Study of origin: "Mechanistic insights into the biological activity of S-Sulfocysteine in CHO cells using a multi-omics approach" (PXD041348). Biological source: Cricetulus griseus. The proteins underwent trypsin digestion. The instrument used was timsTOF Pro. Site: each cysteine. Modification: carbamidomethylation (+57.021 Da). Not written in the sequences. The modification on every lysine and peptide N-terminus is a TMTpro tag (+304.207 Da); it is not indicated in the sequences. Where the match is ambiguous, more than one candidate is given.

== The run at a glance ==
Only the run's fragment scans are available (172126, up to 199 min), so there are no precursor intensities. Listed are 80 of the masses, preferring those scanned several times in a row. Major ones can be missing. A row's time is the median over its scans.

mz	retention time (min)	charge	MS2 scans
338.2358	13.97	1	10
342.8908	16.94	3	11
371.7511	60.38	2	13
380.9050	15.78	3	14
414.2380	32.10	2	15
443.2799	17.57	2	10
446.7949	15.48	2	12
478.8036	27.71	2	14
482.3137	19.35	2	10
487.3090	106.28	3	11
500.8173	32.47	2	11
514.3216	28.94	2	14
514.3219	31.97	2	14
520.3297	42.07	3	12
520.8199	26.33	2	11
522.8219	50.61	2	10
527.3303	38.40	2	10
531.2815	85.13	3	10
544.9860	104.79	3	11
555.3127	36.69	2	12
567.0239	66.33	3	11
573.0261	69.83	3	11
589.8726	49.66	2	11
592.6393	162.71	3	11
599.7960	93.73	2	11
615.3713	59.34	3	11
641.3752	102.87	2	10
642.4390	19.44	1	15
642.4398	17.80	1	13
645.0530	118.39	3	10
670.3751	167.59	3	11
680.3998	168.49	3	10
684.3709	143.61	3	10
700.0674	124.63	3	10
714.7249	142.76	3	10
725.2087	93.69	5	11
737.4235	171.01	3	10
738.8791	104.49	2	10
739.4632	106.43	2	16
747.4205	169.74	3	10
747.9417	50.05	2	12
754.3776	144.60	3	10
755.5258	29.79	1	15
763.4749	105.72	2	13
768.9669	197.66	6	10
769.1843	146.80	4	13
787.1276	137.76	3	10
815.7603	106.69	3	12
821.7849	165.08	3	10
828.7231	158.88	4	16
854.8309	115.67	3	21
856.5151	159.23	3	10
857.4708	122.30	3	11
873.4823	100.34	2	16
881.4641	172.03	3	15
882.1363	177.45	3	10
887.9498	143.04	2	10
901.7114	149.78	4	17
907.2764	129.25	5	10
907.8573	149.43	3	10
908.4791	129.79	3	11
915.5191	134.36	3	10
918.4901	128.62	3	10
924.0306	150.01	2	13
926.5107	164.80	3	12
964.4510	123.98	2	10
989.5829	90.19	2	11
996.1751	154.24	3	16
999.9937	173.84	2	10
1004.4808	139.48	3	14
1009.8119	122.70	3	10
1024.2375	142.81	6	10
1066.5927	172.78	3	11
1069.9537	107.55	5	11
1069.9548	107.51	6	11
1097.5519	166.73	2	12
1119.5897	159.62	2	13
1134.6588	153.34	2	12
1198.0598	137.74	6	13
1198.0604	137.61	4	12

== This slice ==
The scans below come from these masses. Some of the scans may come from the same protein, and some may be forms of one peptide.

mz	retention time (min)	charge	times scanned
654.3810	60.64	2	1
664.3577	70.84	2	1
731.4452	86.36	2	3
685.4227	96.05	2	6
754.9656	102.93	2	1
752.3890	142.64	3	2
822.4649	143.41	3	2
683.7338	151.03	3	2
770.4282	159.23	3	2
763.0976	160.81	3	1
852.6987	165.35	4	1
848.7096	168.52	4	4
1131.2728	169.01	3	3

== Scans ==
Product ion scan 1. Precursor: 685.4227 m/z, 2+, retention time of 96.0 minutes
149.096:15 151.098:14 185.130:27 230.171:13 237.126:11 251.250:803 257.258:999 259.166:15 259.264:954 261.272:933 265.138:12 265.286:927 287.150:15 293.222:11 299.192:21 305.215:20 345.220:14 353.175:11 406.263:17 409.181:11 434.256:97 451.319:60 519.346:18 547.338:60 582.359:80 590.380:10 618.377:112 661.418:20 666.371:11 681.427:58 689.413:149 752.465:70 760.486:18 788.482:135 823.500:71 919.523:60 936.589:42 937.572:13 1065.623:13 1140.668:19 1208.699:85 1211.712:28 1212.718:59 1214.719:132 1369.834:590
Best candidate: EIAAVMK
Confidence in the match: secure, 99%
Source protein: Aspartate aminotransferase (H671_3g9301, A0A061IAK8)
Explained peaks: 451.32 is y1; 582.36 is y2; 681.43 is y3; 752.47 is y4; 823.50 is y5; 936.59 is y6; 434.26 is b1; 547.34 is b2; 618.38 is b3; 689.41 is b4; 788.48 is b5; 919.52 is b6; 406.26 is a1; 519.35 is a2; 590.38 is a3; 661.42 is a4; 760.49 is a5; 1369.83 is prec; 305.22 is intact tag

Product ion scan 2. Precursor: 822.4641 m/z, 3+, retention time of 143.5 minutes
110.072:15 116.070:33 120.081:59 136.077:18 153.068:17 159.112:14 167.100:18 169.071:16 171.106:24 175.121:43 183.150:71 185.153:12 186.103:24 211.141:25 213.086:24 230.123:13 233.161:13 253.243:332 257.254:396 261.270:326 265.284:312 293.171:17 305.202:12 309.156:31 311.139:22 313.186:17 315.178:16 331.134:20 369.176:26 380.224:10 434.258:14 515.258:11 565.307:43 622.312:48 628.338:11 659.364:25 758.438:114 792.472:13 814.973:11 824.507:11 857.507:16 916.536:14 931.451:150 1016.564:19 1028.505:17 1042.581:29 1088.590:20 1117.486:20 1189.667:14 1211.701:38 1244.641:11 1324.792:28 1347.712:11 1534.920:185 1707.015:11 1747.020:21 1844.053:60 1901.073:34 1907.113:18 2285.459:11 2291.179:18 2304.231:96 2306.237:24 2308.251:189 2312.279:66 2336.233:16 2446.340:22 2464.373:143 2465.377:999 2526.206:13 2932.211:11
Best candidate: EMGPPDPILGVTEAFKR
Confidence in the match: secure, 99%
Source protein: Aspartate aminotransferase (H671_3g9301, A0A061IAK8)
Explained peaks: 175.12 is y1; 1211.70 is y8; 1324.79 is y9; 1534.92 is y11; 1747.02 is y13; 1844.05 is y14; 1901.07 is y15; 1016.56 is y16²⁺; 434.26 is b1; 565.31 is b2; 622.31 is b3; 931.45 is b6; 1028.51 is b7; 2465.38 is prec; 120.08 is immonium F

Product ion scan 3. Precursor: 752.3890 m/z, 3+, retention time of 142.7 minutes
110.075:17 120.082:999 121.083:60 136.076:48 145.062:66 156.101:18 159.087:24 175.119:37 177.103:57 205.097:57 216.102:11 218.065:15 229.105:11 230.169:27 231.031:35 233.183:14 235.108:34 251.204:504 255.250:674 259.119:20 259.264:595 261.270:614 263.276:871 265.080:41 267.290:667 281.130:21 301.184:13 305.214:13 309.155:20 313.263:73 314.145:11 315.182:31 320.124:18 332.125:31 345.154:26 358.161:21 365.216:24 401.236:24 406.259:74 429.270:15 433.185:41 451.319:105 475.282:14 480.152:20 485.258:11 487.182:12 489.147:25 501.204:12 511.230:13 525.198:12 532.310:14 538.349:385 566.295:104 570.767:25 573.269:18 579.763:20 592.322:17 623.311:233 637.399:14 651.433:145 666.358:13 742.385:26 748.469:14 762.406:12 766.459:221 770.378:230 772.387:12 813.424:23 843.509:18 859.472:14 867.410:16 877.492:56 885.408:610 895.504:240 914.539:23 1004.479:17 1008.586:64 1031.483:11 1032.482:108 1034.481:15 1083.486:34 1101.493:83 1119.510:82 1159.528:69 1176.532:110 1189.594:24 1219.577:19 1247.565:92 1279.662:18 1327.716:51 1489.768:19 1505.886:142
Best candidate: TCGFDFSGAIEDISK
Confidence in the match: secure, 99%
Source protein: Aspartate aminotransferase (H671_3g9301, A0A061IAK8)
Explained peaks: 451.32 is y1; 538.35 is y2; 651.43 is y3; 766.46 is y4; 895.50 is y5; 1008.59 is y6; 406.26 is b1; 566.30 is b2; 623.31 is b3; 770.38 is b4; 885.41 is b5; 1032.48 is b6; 1119.51 is b7; 1176.53 is b8; 1247.57 is b9; 877.49 is y5-H2O; 1101.49 is b7-H2O; 742.39 is a4; 1004.48 is a6; 1219.58 is a9; 145.06 is internal SG; 177.10 is internal GF-CO; 205.10 is internal GF; 235.11 is internal FS; 320.12 is internal GFD; 358.16 is internal IED; 480.15 is internal CGFD; 120.08 is immonium F; 305.21 is intact tag

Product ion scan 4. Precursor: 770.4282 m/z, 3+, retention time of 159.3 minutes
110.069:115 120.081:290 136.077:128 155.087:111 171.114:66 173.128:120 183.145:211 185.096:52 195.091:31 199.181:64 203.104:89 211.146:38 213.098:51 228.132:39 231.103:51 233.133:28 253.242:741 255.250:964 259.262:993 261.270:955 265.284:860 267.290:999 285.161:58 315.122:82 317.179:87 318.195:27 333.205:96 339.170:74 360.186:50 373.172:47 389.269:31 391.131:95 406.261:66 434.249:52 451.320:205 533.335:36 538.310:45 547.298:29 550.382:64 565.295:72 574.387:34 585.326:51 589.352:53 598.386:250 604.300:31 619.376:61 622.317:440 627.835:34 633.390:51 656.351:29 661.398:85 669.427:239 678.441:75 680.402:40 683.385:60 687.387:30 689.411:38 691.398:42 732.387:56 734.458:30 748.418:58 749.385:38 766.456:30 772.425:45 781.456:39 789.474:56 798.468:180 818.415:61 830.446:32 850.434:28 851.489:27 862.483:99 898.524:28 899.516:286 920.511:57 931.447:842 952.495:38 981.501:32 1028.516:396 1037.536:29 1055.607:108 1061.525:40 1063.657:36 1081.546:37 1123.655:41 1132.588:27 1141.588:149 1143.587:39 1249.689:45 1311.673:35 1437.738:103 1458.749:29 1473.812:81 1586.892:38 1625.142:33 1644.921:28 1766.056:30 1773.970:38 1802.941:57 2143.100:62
Compared with scan 2, this peptide measures about 156.11 Da lighter. The peaks in common include that scan's b1, b2, b3, b6 and b7. Moved by the same mass: scan 2's y8 to 1055.61 (y7 here).
Best candidate: EMGPPDPILGVTEAFK
Confidence in the match: secure, 99%
Source protein: Aspartate aminotransferase (H671_3g9301, A0A061IAK8)
Explained peaks: 451.32 is y1; 598.39 is y2; 669.43 is y3; 798.47 is y4; 899.52 is y5; 1055.61 is y7; 434.25 is b1; 565.30 is b2; 622.32 is b3; 931.45 is b6; 1028.52 is b7; 1141.59 is b8; 1311.67 is b10; 781.46 is y4-NH3; 604.30 is b3-H2O; 406.26 is a1; 120.08 is immonium F

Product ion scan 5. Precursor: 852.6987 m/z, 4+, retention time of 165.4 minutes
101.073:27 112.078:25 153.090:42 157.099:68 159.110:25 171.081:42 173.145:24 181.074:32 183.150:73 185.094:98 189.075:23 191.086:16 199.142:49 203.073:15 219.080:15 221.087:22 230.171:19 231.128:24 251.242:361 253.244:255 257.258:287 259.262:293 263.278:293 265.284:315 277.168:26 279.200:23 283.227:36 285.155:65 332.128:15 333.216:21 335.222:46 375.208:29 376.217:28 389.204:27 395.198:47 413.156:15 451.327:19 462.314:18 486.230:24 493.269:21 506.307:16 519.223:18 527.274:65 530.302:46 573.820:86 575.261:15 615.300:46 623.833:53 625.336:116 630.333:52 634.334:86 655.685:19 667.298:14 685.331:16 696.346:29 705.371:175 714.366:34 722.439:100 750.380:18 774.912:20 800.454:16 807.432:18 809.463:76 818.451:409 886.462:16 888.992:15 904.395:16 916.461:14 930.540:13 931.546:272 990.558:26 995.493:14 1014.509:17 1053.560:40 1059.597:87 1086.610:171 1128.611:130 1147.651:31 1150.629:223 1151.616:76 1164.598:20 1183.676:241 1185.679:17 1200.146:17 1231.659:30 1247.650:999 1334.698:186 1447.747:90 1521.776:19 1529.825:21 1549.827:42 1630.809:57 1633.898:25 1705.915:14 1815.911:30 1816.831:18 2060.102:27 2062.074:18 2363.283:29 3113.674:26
Best candidate: EAEALLQSMGLTTDSPIVPPPM[Oxidation]SPSSK
Confidence in the match: secure, 99%
Source protein: Cytoplasmic dynein 1 intermediate chain 2 (Dync1i2, A0A9J7G3H3)
Explained peaks: 451.33 is y1; 722.44 is y4; 809.46 is y5; 1053.56 is y7; 527.27 is y7²⁺; 1150.63 is y8; 1247.65 is y9; 634.33 is b3; 705.37 is b4; 818.45 is b5; 931.55 is b6; 1059.60 is b7; 1334.70 is b10; 2062.07 is b17; 1086.61 is y8-CH4SO; 800.45 is b5-H2O; 1128.61 is b8-H2O; 332.13 is internal PM[Oxidation]S

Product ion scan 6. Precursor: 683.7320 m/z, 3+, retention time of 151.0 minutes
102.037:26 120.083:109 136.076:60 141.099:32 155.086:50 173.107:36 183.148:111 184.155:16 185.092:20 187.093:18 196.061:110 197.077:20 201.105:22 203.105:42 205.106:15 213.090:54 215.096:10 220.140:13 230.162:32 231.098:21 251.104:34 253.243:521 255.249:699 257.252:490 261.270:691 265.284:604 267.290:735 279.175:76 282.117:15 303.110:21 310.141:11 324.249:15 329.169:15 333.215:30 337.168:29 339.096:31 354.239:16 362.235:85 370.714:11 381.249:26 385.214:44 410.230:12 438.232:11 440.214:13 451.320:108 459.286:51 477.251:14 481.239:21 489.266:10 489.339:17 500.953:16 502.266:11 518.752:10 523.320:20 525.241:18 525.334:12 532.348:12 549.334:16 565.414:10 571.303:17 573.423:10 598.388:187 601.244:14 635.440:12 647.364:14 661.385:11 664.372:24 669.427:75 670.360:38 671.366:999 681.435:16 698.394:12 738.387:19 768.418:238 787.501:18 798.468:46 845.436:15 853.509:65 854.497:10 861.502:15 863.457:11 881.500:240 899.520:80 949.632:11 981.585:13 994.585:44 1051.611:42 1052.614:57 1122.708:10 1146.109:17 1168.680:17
Against scan 4, the neutral mass is about 260.09 Da lighter. Recurring here: that scan's y1, y2, y3, y4 and y5. Shifted by that mass: scan 4's b3 to 362.24 (b1 here), b6 to 671.37 (b4 here), b7 to 768.42 (b5 here), b8 to 881.50 (b6 here).
Best candidate: GPPDPILGVTEAFK
Confidence in the match: secure, 99%
Source protein: Aspartate aminotransferase (H671_3g9301, A0A061IAK8)
Explained peaks: 451.32 is y1; 598.39 is y2; 669.43 is y3; 798.47 is y4; 899.52 is y5; 1168.68 is y8; 362.24 is b1; 459.29 is b2; 671.37 is b4; 768.42 is b5; 881.50 is b6; 994.59 is b7; 1051.61 is b8; 853.51 is a6; 310.14 is internal PPD; 381.25 is internal PILG; 120.08 is immonium F

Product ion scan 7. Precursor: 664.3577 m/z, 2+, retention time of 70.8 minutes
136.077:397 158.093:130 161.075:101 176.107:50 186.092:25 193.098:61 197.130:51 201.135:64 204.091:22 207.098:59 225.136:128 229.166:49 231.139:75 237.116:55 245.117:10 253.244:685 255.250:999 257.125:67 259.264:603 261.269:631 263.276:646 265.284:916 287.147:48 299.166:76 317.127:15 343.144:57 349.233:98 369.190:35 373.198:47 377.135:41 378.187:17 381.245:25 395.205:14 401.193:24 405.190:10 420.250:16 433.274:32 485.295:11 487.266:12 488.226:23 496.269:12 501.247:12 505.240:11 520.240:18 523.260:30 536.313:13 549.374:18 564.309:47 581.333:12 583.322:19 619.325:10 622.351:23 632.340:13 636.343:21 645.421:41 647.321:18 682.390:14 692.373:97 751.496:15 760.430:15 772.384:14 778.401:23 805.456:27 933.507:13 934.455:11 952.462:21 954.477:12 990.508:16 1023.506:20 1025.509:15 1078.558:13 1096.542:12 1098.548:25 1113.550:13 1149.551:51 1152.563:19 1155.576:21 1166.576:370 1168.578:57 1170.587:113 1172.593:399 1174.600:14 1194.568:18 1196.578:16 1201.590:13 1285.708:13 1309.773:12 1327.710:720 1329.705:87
Best candidate: AGMQLQGYR
Confidence in the match: favoured, 70%
Source protein: Aspartate aminotransferase (H671_3g9301, A0A061IAK8), if the peptide is right
Explained peaks: 395.21 is y3; 523.26 is y4; 636.34 is y5; 952.46 is y8; 433.27 is b2; 564.31 is b3; 692.37 is b4; 805.46 is b5; 933.51 is b6; 158.09 is y1-NH3; 619.33 is y5-NH3; 536.31 is a3; 1327.71 is prec; 136.08 is immonium Y

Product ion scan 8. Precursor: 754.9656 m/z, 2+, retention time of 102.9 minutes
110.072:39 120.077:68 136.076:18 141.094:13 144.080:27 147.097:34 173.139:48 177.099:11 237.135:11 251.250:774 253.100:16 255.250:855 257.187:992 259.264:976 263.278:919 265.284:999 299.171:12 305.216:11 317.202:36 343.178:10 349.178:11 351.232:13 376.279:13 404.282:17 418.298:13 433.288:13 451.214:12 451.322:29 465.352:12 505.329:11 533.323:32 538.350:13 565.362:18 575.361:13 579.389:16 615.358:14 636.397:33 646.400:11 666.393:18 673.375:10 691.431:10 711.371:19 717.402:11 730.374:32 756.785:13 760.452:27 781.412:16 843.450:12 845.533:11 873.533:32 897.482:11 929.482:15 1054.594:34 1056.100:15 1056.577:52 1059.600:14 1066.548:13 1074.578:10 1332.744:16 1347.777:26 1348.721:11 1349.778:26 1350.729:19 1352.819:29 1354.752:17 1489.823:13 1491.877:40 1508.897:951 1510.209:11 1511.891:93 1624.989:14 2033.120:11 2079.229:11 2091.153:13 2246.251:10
Best candidate: VELNLANK
Confidence in the match: probable, 90%
Source protein: Tapasin-related protein (Tapbpl, A0A9J7GEN5)
Explained peaks: 451.32 is y1; 565.36 is y2; 636.40 is y3; 404.28 is b1; 533.32 is b2; 646.40 is b3; 760.45 is b4; 873.53 is b5; 505.33 is a2; 845.53 is a5; 305.22 is intact tag

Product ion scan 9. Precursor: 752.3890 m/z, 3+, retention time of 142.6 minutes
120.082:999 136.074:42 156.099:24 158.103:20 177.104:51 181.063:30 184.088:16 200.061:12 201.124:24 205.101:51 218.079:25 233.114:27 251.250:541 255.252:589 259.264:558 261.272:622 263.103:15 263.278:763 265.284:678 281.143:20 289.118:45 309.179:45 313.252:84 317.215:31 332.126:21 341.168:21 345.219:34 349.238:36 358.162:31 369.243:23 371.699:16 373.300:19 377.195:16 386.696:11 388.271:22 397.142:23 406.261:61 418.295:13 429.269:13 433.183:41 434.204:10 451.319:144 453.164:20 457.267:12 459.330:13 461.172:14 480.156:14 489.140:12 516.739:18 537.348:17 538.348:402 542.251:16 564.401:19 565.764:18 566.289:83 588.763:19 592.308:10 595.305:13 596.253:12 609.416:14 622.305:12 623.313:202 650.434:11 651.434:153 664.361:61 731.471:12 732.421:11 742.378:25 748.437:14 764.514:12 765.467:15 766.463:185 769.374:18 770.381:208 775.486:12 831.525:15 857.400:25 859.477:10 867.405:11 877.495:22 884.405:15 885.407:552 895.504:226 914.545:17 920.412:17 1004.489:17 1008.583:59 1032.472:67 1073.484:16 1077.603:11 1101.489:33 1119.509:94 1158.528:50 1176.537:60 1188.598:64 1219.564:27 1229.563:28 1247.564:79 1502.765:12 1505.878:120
Same precursor as scan 3 and at about the same time. Shared peaks include scan 3's b8, b9, y1, y2, y3, y4, y5 and y6.
Best candidate: TCGFDFSGAIEDISK
Confidence in the match: secure, 99%
Source protein: Aspartate aminotransferase (H671_3g9301, A0A061IAK8)
Explained peaks: 451.32 is y1; 538.35 is y2; 651.43 is y3; 766.46 is y4; 895.50 is y5; 1008.58 is y6; 406.26 is b1; 566.29 is b2; 623.31 is b3; 770.38 is b4; 885.41 is b5; 1032.47 is b6; 1119.51 is b7; 1176.54 is b8; 1247.56 is b9; 317.22 is y3-H2O²⁺; 877.50 is y5-H2O; 867.41 is b5-H2O; 1101.49 is b7-H2O; 1158.53 is b8-H2O; 1229.56 is b9-H2O; 1219.56 is a9; 201.12 is internal IS; 263.10 is internal FD; 358.16 is internal IED; 480.16 is internal CGFD; 120.08 is immonium F

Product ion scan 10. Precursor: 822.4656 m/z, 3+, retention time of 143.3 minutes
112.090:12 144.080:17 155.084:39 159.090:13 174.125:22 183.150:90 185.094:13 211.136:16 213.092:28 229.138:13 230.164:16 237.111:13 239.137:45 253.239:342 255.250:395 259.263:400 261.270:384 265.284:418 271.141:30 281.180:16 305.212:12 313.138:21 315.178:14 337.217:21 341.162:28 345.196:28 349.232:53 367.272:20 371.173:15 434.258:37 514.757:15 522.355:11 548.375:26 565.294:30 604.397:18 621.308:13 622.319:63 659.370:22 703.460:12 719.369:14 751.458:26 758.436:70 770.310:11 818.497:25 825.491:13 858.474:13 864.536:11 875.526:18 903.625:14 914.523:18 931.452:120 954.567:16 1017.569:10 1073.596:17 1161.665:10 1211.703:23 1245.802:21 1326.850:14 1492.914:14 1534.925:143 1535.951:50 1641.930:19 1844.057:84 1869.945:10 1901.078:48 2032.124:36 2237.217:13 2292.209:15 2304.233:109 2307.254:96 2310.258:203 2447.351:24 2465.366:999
The same precursor as scan 2 and at about the same time. Shared peaks include that scan's b1, b2, b3, b6, y8, y11, y14 and y15.
Best candidate: EMGPPDPILGVTEAFKR
Confidence in the match: probable, 85%
Source protein: Aspartate aminotransferase (H671_3g9301, A0A061IAK8)
Explained peaks: 954.57 is y5; 1211.70 is y8; 1534.93 is y11; 1844.06 is y14; 1901.08 is y15; 2032.12 is y16; 434.26 is b1; 565.29 is b2; 622.32 is b3; 719.37 is b4; 931.45 is b6; 2465.37 is prec; 305.21 is intact tag

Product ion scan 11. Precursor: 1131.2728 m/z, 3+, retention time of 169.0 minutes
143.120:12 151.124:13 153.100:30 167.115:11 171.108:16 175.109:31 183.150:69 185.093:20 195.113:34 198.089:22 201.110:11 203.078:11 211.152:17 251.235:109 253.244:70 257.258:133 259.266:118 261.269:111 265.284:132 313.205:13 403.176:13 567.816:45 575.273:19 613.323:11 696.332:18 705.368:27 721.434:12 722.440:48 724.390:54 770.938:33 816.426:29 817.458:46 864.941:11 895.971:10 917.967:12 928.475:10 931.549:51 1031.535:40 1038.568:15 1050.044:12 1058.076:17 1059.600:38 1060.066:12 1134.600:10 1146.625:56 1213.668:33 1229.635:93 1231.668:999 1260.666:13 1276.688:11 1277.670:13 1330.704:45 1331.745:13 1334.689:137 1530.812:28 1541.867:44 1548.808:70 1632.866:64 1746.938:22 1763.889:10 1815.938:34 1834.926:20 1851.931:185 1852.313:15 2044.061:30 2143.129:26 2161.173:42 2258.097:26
Against scan 5, this peptide measures about 15.97 Da lighter. Shared peaks include scan 5's b4, b6, b7, b10 and y4. Shifted by that mass: scan 5's y9 to 1231.67.
Best candidate: EAEALLQSMGLTTDSPIVPPPMSPSSK
Confidence in the match: probable, 90%
Source protein: Cytoplasmic dynein 1 intermediate chain 2 (Dync1i2, A0A9J7G3H3)
Explained peaks: 722.44 is y4; 1134.60 is y8; 567.82 is y8²⁺; 1231.67 is y9; 770.94 is y12²⁺; 1058.08 is y18²⁺; 705.37 is b4; 931.55 is b6; 1059.60 is b7; 1146.63 is b8; 1277.67 is b9; 1334.69 is b10; 1548.81 is b12; 1851.93 is b15; 2161.17 is b18; 1213.67 is y9-H2O; 1260.67 is b9-NH3; 1530.81 is b12-H2O; 1632.87 is b13-NH3; 1834.93 is b15-NH3; 2044.06 is b17-H2O; 2143.13 is b18-H2O; 185.09 is internal SP; 195.11 is internal PP

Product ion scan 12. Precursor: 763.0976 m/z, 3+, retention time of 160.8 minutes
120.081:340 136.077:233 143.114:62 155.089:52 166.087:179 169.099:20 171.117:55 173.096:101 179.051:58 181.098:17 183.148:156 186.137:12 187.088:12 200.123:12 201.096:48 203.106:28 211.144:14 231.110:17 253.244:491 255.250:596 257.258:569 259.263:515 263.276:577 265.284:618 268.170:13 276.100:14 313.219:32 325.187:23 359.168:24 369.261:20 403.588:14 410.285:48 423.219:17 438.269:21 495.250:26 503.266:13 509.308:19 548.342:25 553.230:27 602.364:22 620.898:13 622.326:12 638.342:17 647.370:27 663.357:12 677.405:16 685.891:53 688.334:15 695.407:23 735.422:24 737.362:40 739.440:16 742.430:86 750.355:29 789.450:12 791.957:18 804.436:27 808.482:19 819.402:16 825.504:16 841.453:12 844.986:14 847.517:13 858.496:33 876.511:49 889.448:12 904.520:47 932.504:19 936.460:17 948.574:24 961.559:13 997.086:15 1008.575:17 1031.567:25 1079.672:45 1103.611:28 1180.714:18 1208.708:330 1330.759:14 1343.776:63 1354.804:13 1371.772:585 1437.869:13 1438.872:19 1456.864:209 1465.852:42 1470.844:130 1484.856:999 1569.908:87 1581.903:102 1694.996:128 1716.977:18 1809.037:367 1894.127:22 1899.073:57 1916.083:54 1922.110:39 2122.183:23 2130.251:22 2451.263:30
Best candidate: NLDKEYLPIGGLAEF
Confidence in the match: secure, 99%
Source protein: Aspartate aminotransferase (H671_3g9301, A0A061IAK8)
Explained peaks: 166.09 is y1; 647.37 is b3; 1079.67 is b4; 1208.71 is b5; 1371.77 is b6; 1484.86 is b7; 1581.90 is b8; 1695.00 is b9; 876.51 is b10²⁺; 1809.04 is b11; 1922.11 is b12; 961.56 is b12²⁺; 997.09 is b13²⁺; 2122.18 is b14; 1180.71 is a5; 1343.78 is a6; 1456.86 is a7; 1894.13 is a12; 325.19 is internal PIGG; 438.27 is internal PIGGL; 509.31 is internal PIGGLA; 120.08 is immonium F; 136.08 is immonium Y

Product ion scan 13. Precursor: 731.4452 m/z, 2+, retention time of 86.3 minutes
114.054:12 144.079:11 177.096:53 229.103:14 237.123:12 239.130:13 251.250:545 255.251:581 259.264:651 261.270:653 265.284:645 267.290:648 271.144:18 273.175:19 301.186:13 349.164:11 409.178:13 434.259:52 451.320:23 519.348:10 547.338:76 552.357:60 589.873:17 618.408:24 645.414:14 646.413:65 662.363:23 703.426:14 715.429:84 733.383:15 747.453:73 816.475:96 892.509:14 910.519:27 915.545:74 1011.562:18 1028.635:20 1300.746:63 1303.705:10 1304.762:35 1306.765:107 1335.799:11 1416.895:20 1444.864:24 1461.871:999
Best candidate: EIVTYTK
Confidence in the match: probable, 90%
Source protein: Cytoplasmic dynein 1 intermediate chain 2 (Dync1i2, A0A9J7G3H3)
Explained peaks: 451.32 is y1; 552.36 is y2; 715.43 is y3; 816.48 is y4; 915.55 is y5; 1028.64 is y6; 434.26 is b1; 547.34 is b2; 646.41 is b3; 747.45 is b4; 910.52 is b5; 1011.56 is b6; 892.51 is b5-H2O; 519.35 is a2; 618.41 is a3; 1461.87 is prec

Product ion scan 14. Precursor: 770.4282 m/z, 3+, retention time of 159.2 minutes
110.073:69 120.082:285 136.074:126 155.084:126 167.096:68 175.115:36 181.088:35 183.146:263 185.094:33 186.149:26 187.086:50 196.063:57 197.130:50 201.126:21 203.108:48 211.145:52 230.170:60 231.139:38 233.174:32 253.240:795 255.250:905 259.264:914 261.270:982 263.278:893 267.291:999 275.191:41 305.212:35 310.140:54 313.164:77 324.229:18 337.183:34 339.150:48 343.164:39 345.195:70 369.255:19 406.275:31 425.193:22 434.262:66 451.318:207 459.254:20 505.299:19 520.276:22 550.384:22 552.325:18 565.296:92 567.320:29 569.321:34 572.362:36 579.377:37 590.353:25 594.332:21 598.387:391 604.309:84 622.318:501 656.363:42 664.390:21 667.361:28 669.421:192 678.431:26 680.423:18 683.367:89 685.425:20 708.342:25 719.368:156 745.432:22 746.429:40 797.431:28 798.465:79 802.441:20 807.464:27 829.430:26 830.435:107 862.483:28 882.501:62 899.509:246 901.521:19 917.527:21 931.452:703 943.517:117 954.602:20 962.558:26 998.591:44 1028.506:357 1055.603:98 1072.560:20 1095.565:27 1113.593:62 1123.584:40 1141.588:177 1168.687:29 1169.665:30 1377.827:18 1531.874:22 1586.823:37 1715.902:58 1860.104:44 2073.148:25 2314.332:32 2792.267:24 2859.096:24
Same precursor as scan 4 and at about the same time. Recurring here: scan 4's b7, b8, y1, y2, y3, y4, y5 and y7.
Best candidate: EMGPPDPILGVTEAFK
Confidence in the match: secure, 99%
Source protein: Aspartate aminotransferase (H671_3g9301, A0A061IAK8)
Explained peaks: 451.32 is y1; 598.39 is y2; 669.42 is y3; 798.47 is y4; 899.51 is y5; 998.59 is y6; 1055.60 is y7; 1168.69 is y8; 434.26 is b1; 565.30 is b2; 622.32 is b3; 719.37 is b4; 931.45 is b6; 1028.51 is b7; 1141.59 is b8; 604.31 is b3-H2O; 1123.58 is b8-H2O; 1113.59 is a8; 310.14 is internal PPD; 324.23 is internal PIL; 520.28 is internal PPDPI; 120.08 is immonium F; 305.21 is intact tag

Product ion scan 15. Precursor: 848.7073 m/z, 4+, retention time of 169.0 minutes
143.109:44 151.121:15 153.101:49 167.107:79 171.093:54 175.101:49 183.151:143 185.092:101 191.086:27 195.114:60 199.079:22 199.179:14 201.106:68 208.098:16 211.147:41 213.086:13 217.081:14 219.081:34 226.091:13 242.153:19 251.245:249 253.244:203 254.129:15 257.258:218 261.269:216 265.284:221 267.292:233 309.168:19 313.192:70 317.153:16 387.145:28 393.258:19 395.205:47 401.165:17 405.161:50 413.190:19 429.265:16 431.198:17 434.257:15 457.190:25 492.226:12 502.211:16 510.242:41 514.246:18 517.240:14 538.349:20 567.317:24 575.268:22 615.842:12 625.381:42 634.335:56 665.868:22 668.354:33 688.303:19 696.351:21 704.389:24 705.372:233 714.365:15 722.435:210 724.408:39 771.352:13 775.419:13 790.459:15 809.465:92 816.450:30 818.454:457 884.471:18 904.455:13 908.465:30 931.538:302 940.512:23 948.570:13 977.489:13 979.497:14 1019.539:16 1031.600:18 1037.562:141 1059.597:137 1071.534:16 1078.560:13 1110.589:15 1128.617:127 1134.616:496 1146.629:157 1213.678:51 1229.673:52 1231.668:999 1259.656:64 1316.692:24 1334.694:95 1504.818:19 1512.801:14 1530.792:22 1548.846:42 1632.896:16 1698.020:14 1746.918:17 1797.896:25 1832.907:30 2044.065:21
Same neutral mass as scan 11, at another charge and at about the same time. Recurring here: that scan's b4, b6, b7, b8, b10, y4, y8 and y9.
Best candidate: EAEALLQSMGLTTDSPIVPPPMSPSSK
Confidence in the match: secure, 99%
Source protein: Cytoplasmic dynein 1 intermediate chain 2 (Dync1i2, A0A9J7G3H3)
Explained peaks: 538.35 is y2; 625.38 is y3; 313.19 is y3²⁺; 722.44 is y4; 809.47 is y5; 940.51 is y6; 1037.56 is y7; 1134.62 is y8; 1231.67 is y9; 665.87 is y10²⁺; 434.26 is b1; 634.34 is b3; 705.37 is b4; 818.45 is b5; 931.54 is b6; 1059.60 is b7; 1146.63 is b8; 1334.69 is b10; 1019.54 is y7-H2O; 1128.62 is b8-H2O; 1259.66 is b9-H2O; 1316.69 is b10-H2O; 1530.79 is b12-H2O; 2044.07 is b17-H2O; 790.46 is a5; 1031.60 is a7; 185.09 is internal SP; 191.09 is internal SM-CO; 195.11 is internal PP; 217.08 is internal TD; 219.08 is internal SM; 401.17 is internal TDSP; 405.16 is internal TTDS

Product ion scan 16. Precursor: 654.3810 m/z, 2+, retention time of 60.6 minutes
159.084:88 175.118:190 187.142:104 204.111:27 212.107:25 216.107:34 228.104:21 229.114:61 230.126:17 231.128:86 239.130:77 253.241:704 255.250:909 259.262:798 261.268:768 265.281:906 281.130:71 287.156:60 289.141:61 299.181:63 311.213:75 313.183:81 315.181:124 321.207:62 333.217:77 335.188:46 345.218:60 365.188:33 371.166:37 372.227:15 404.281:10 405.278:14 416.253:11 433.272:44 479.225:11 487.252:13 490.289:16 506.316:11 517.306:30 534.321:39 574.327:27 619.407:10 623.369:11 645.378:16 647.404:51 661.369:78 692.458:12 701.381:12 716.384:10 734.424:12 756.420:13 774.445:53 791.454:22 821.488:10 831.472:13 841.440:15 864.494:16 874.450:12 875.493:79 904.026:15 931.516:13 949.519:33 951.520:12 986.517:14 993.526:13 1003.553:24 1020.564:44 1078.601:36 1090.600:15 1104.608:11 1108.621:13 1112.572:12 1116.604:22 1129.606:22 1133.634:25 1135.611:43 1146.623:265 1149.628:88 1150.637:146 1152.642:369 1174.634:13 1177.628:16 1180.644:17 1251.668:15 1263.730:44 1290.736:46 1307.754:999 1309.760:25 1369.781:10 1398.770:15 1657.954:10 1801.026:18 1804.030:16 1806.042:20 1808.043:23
Best candidate: QTISGTGALR
Confidence in the match: probable, 90%
Source protein: Aspartate aminotransferase (H671_3g9301, A0A061IAK8)
Explained peaks: 175.12 is y1; 517.31 is y5; 574.33 is y6; 661.37 is y7; 774.45 is y8; 875.49 is y9; 433.27 is b1; 534.32 is b2; 647.40 is b3; 734.42 is b4; 791.45 is b5; 949.52 is b7; 1020.56 is b8; 1133.63 is b9; 931.52 is b7-H2O; 1116.60 is b9-NH3; 405.28 is a1; 506.32 is a2; 619.41 is a3; 645.38 is prec-H2O²⁺; 1307.75 is prec

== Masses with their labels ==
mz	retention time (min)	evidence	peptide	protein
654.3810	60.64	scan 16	QTISGTGALR	Aspartate aminotransferase (A0A061IAK8)
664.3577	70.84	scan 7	AGMQLQGYR (uncertain)	Aspartate aminotransferase (A0A061IAK8), if the peptide is right
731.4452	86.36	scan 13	EIVTYTK	Dync1i2
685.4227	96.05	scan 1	EIAAVMK	Aspartate aminotransferase (A0A061IAK8)
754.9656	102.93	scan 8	VELNLANK	Tapbpl
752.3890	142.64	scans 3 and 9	TCGFDFSGAIEDISK	Aspartate aminotransferase (A0A061IAK8)
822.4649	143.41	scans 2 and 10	EMGPPDPILGVTEAFKR	Aspartate aminotransferase (A0A061IAK8)
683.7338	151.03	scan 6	GPPDPILGVTEAFK	Aspartate aminotransferase (A0A061IAK8)
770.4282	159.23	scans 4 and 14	EMGPPDPILGVTEAFK	Aspartate aminotransferase (A0A061IAK8)
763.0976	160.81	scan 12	NLDKEYLPIGGLAEF	Aspartate aminotransferase (A0A061IAK8)
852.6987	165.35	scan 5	EAEALLQSMGLTTDSPIVPPPM[Oxidation]SPSSK	Dync1i2
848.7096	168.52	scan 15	EAEALLQSMGLTTDSPIVPPPMSPSSK	Dync1i2
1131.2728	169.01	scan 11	EAEALLQSMGLTTDSPIVPPPMSPSSK	Dync1i2

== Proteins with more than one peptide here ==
- Scans 1, 2, 3, 4, 6, 9, 10, 12, 14 and 16: 7 peptides of Aspartate aminotransferase (H671_3g9301, A0A061IAK8). These scans cover residues 37-53, 91-105, 130-139, 186-200 and 228-234 of its 905 residues. Scan 7 may belong here too.
- Scans 5, 11, 13 and 15: 2 peptides of Cytoplasmic dynein 1 intermediate chain 2 (Dync1i2, A0A9J7G3H3). These scans cover residues 59-85 and 126-132 of its 612 residues.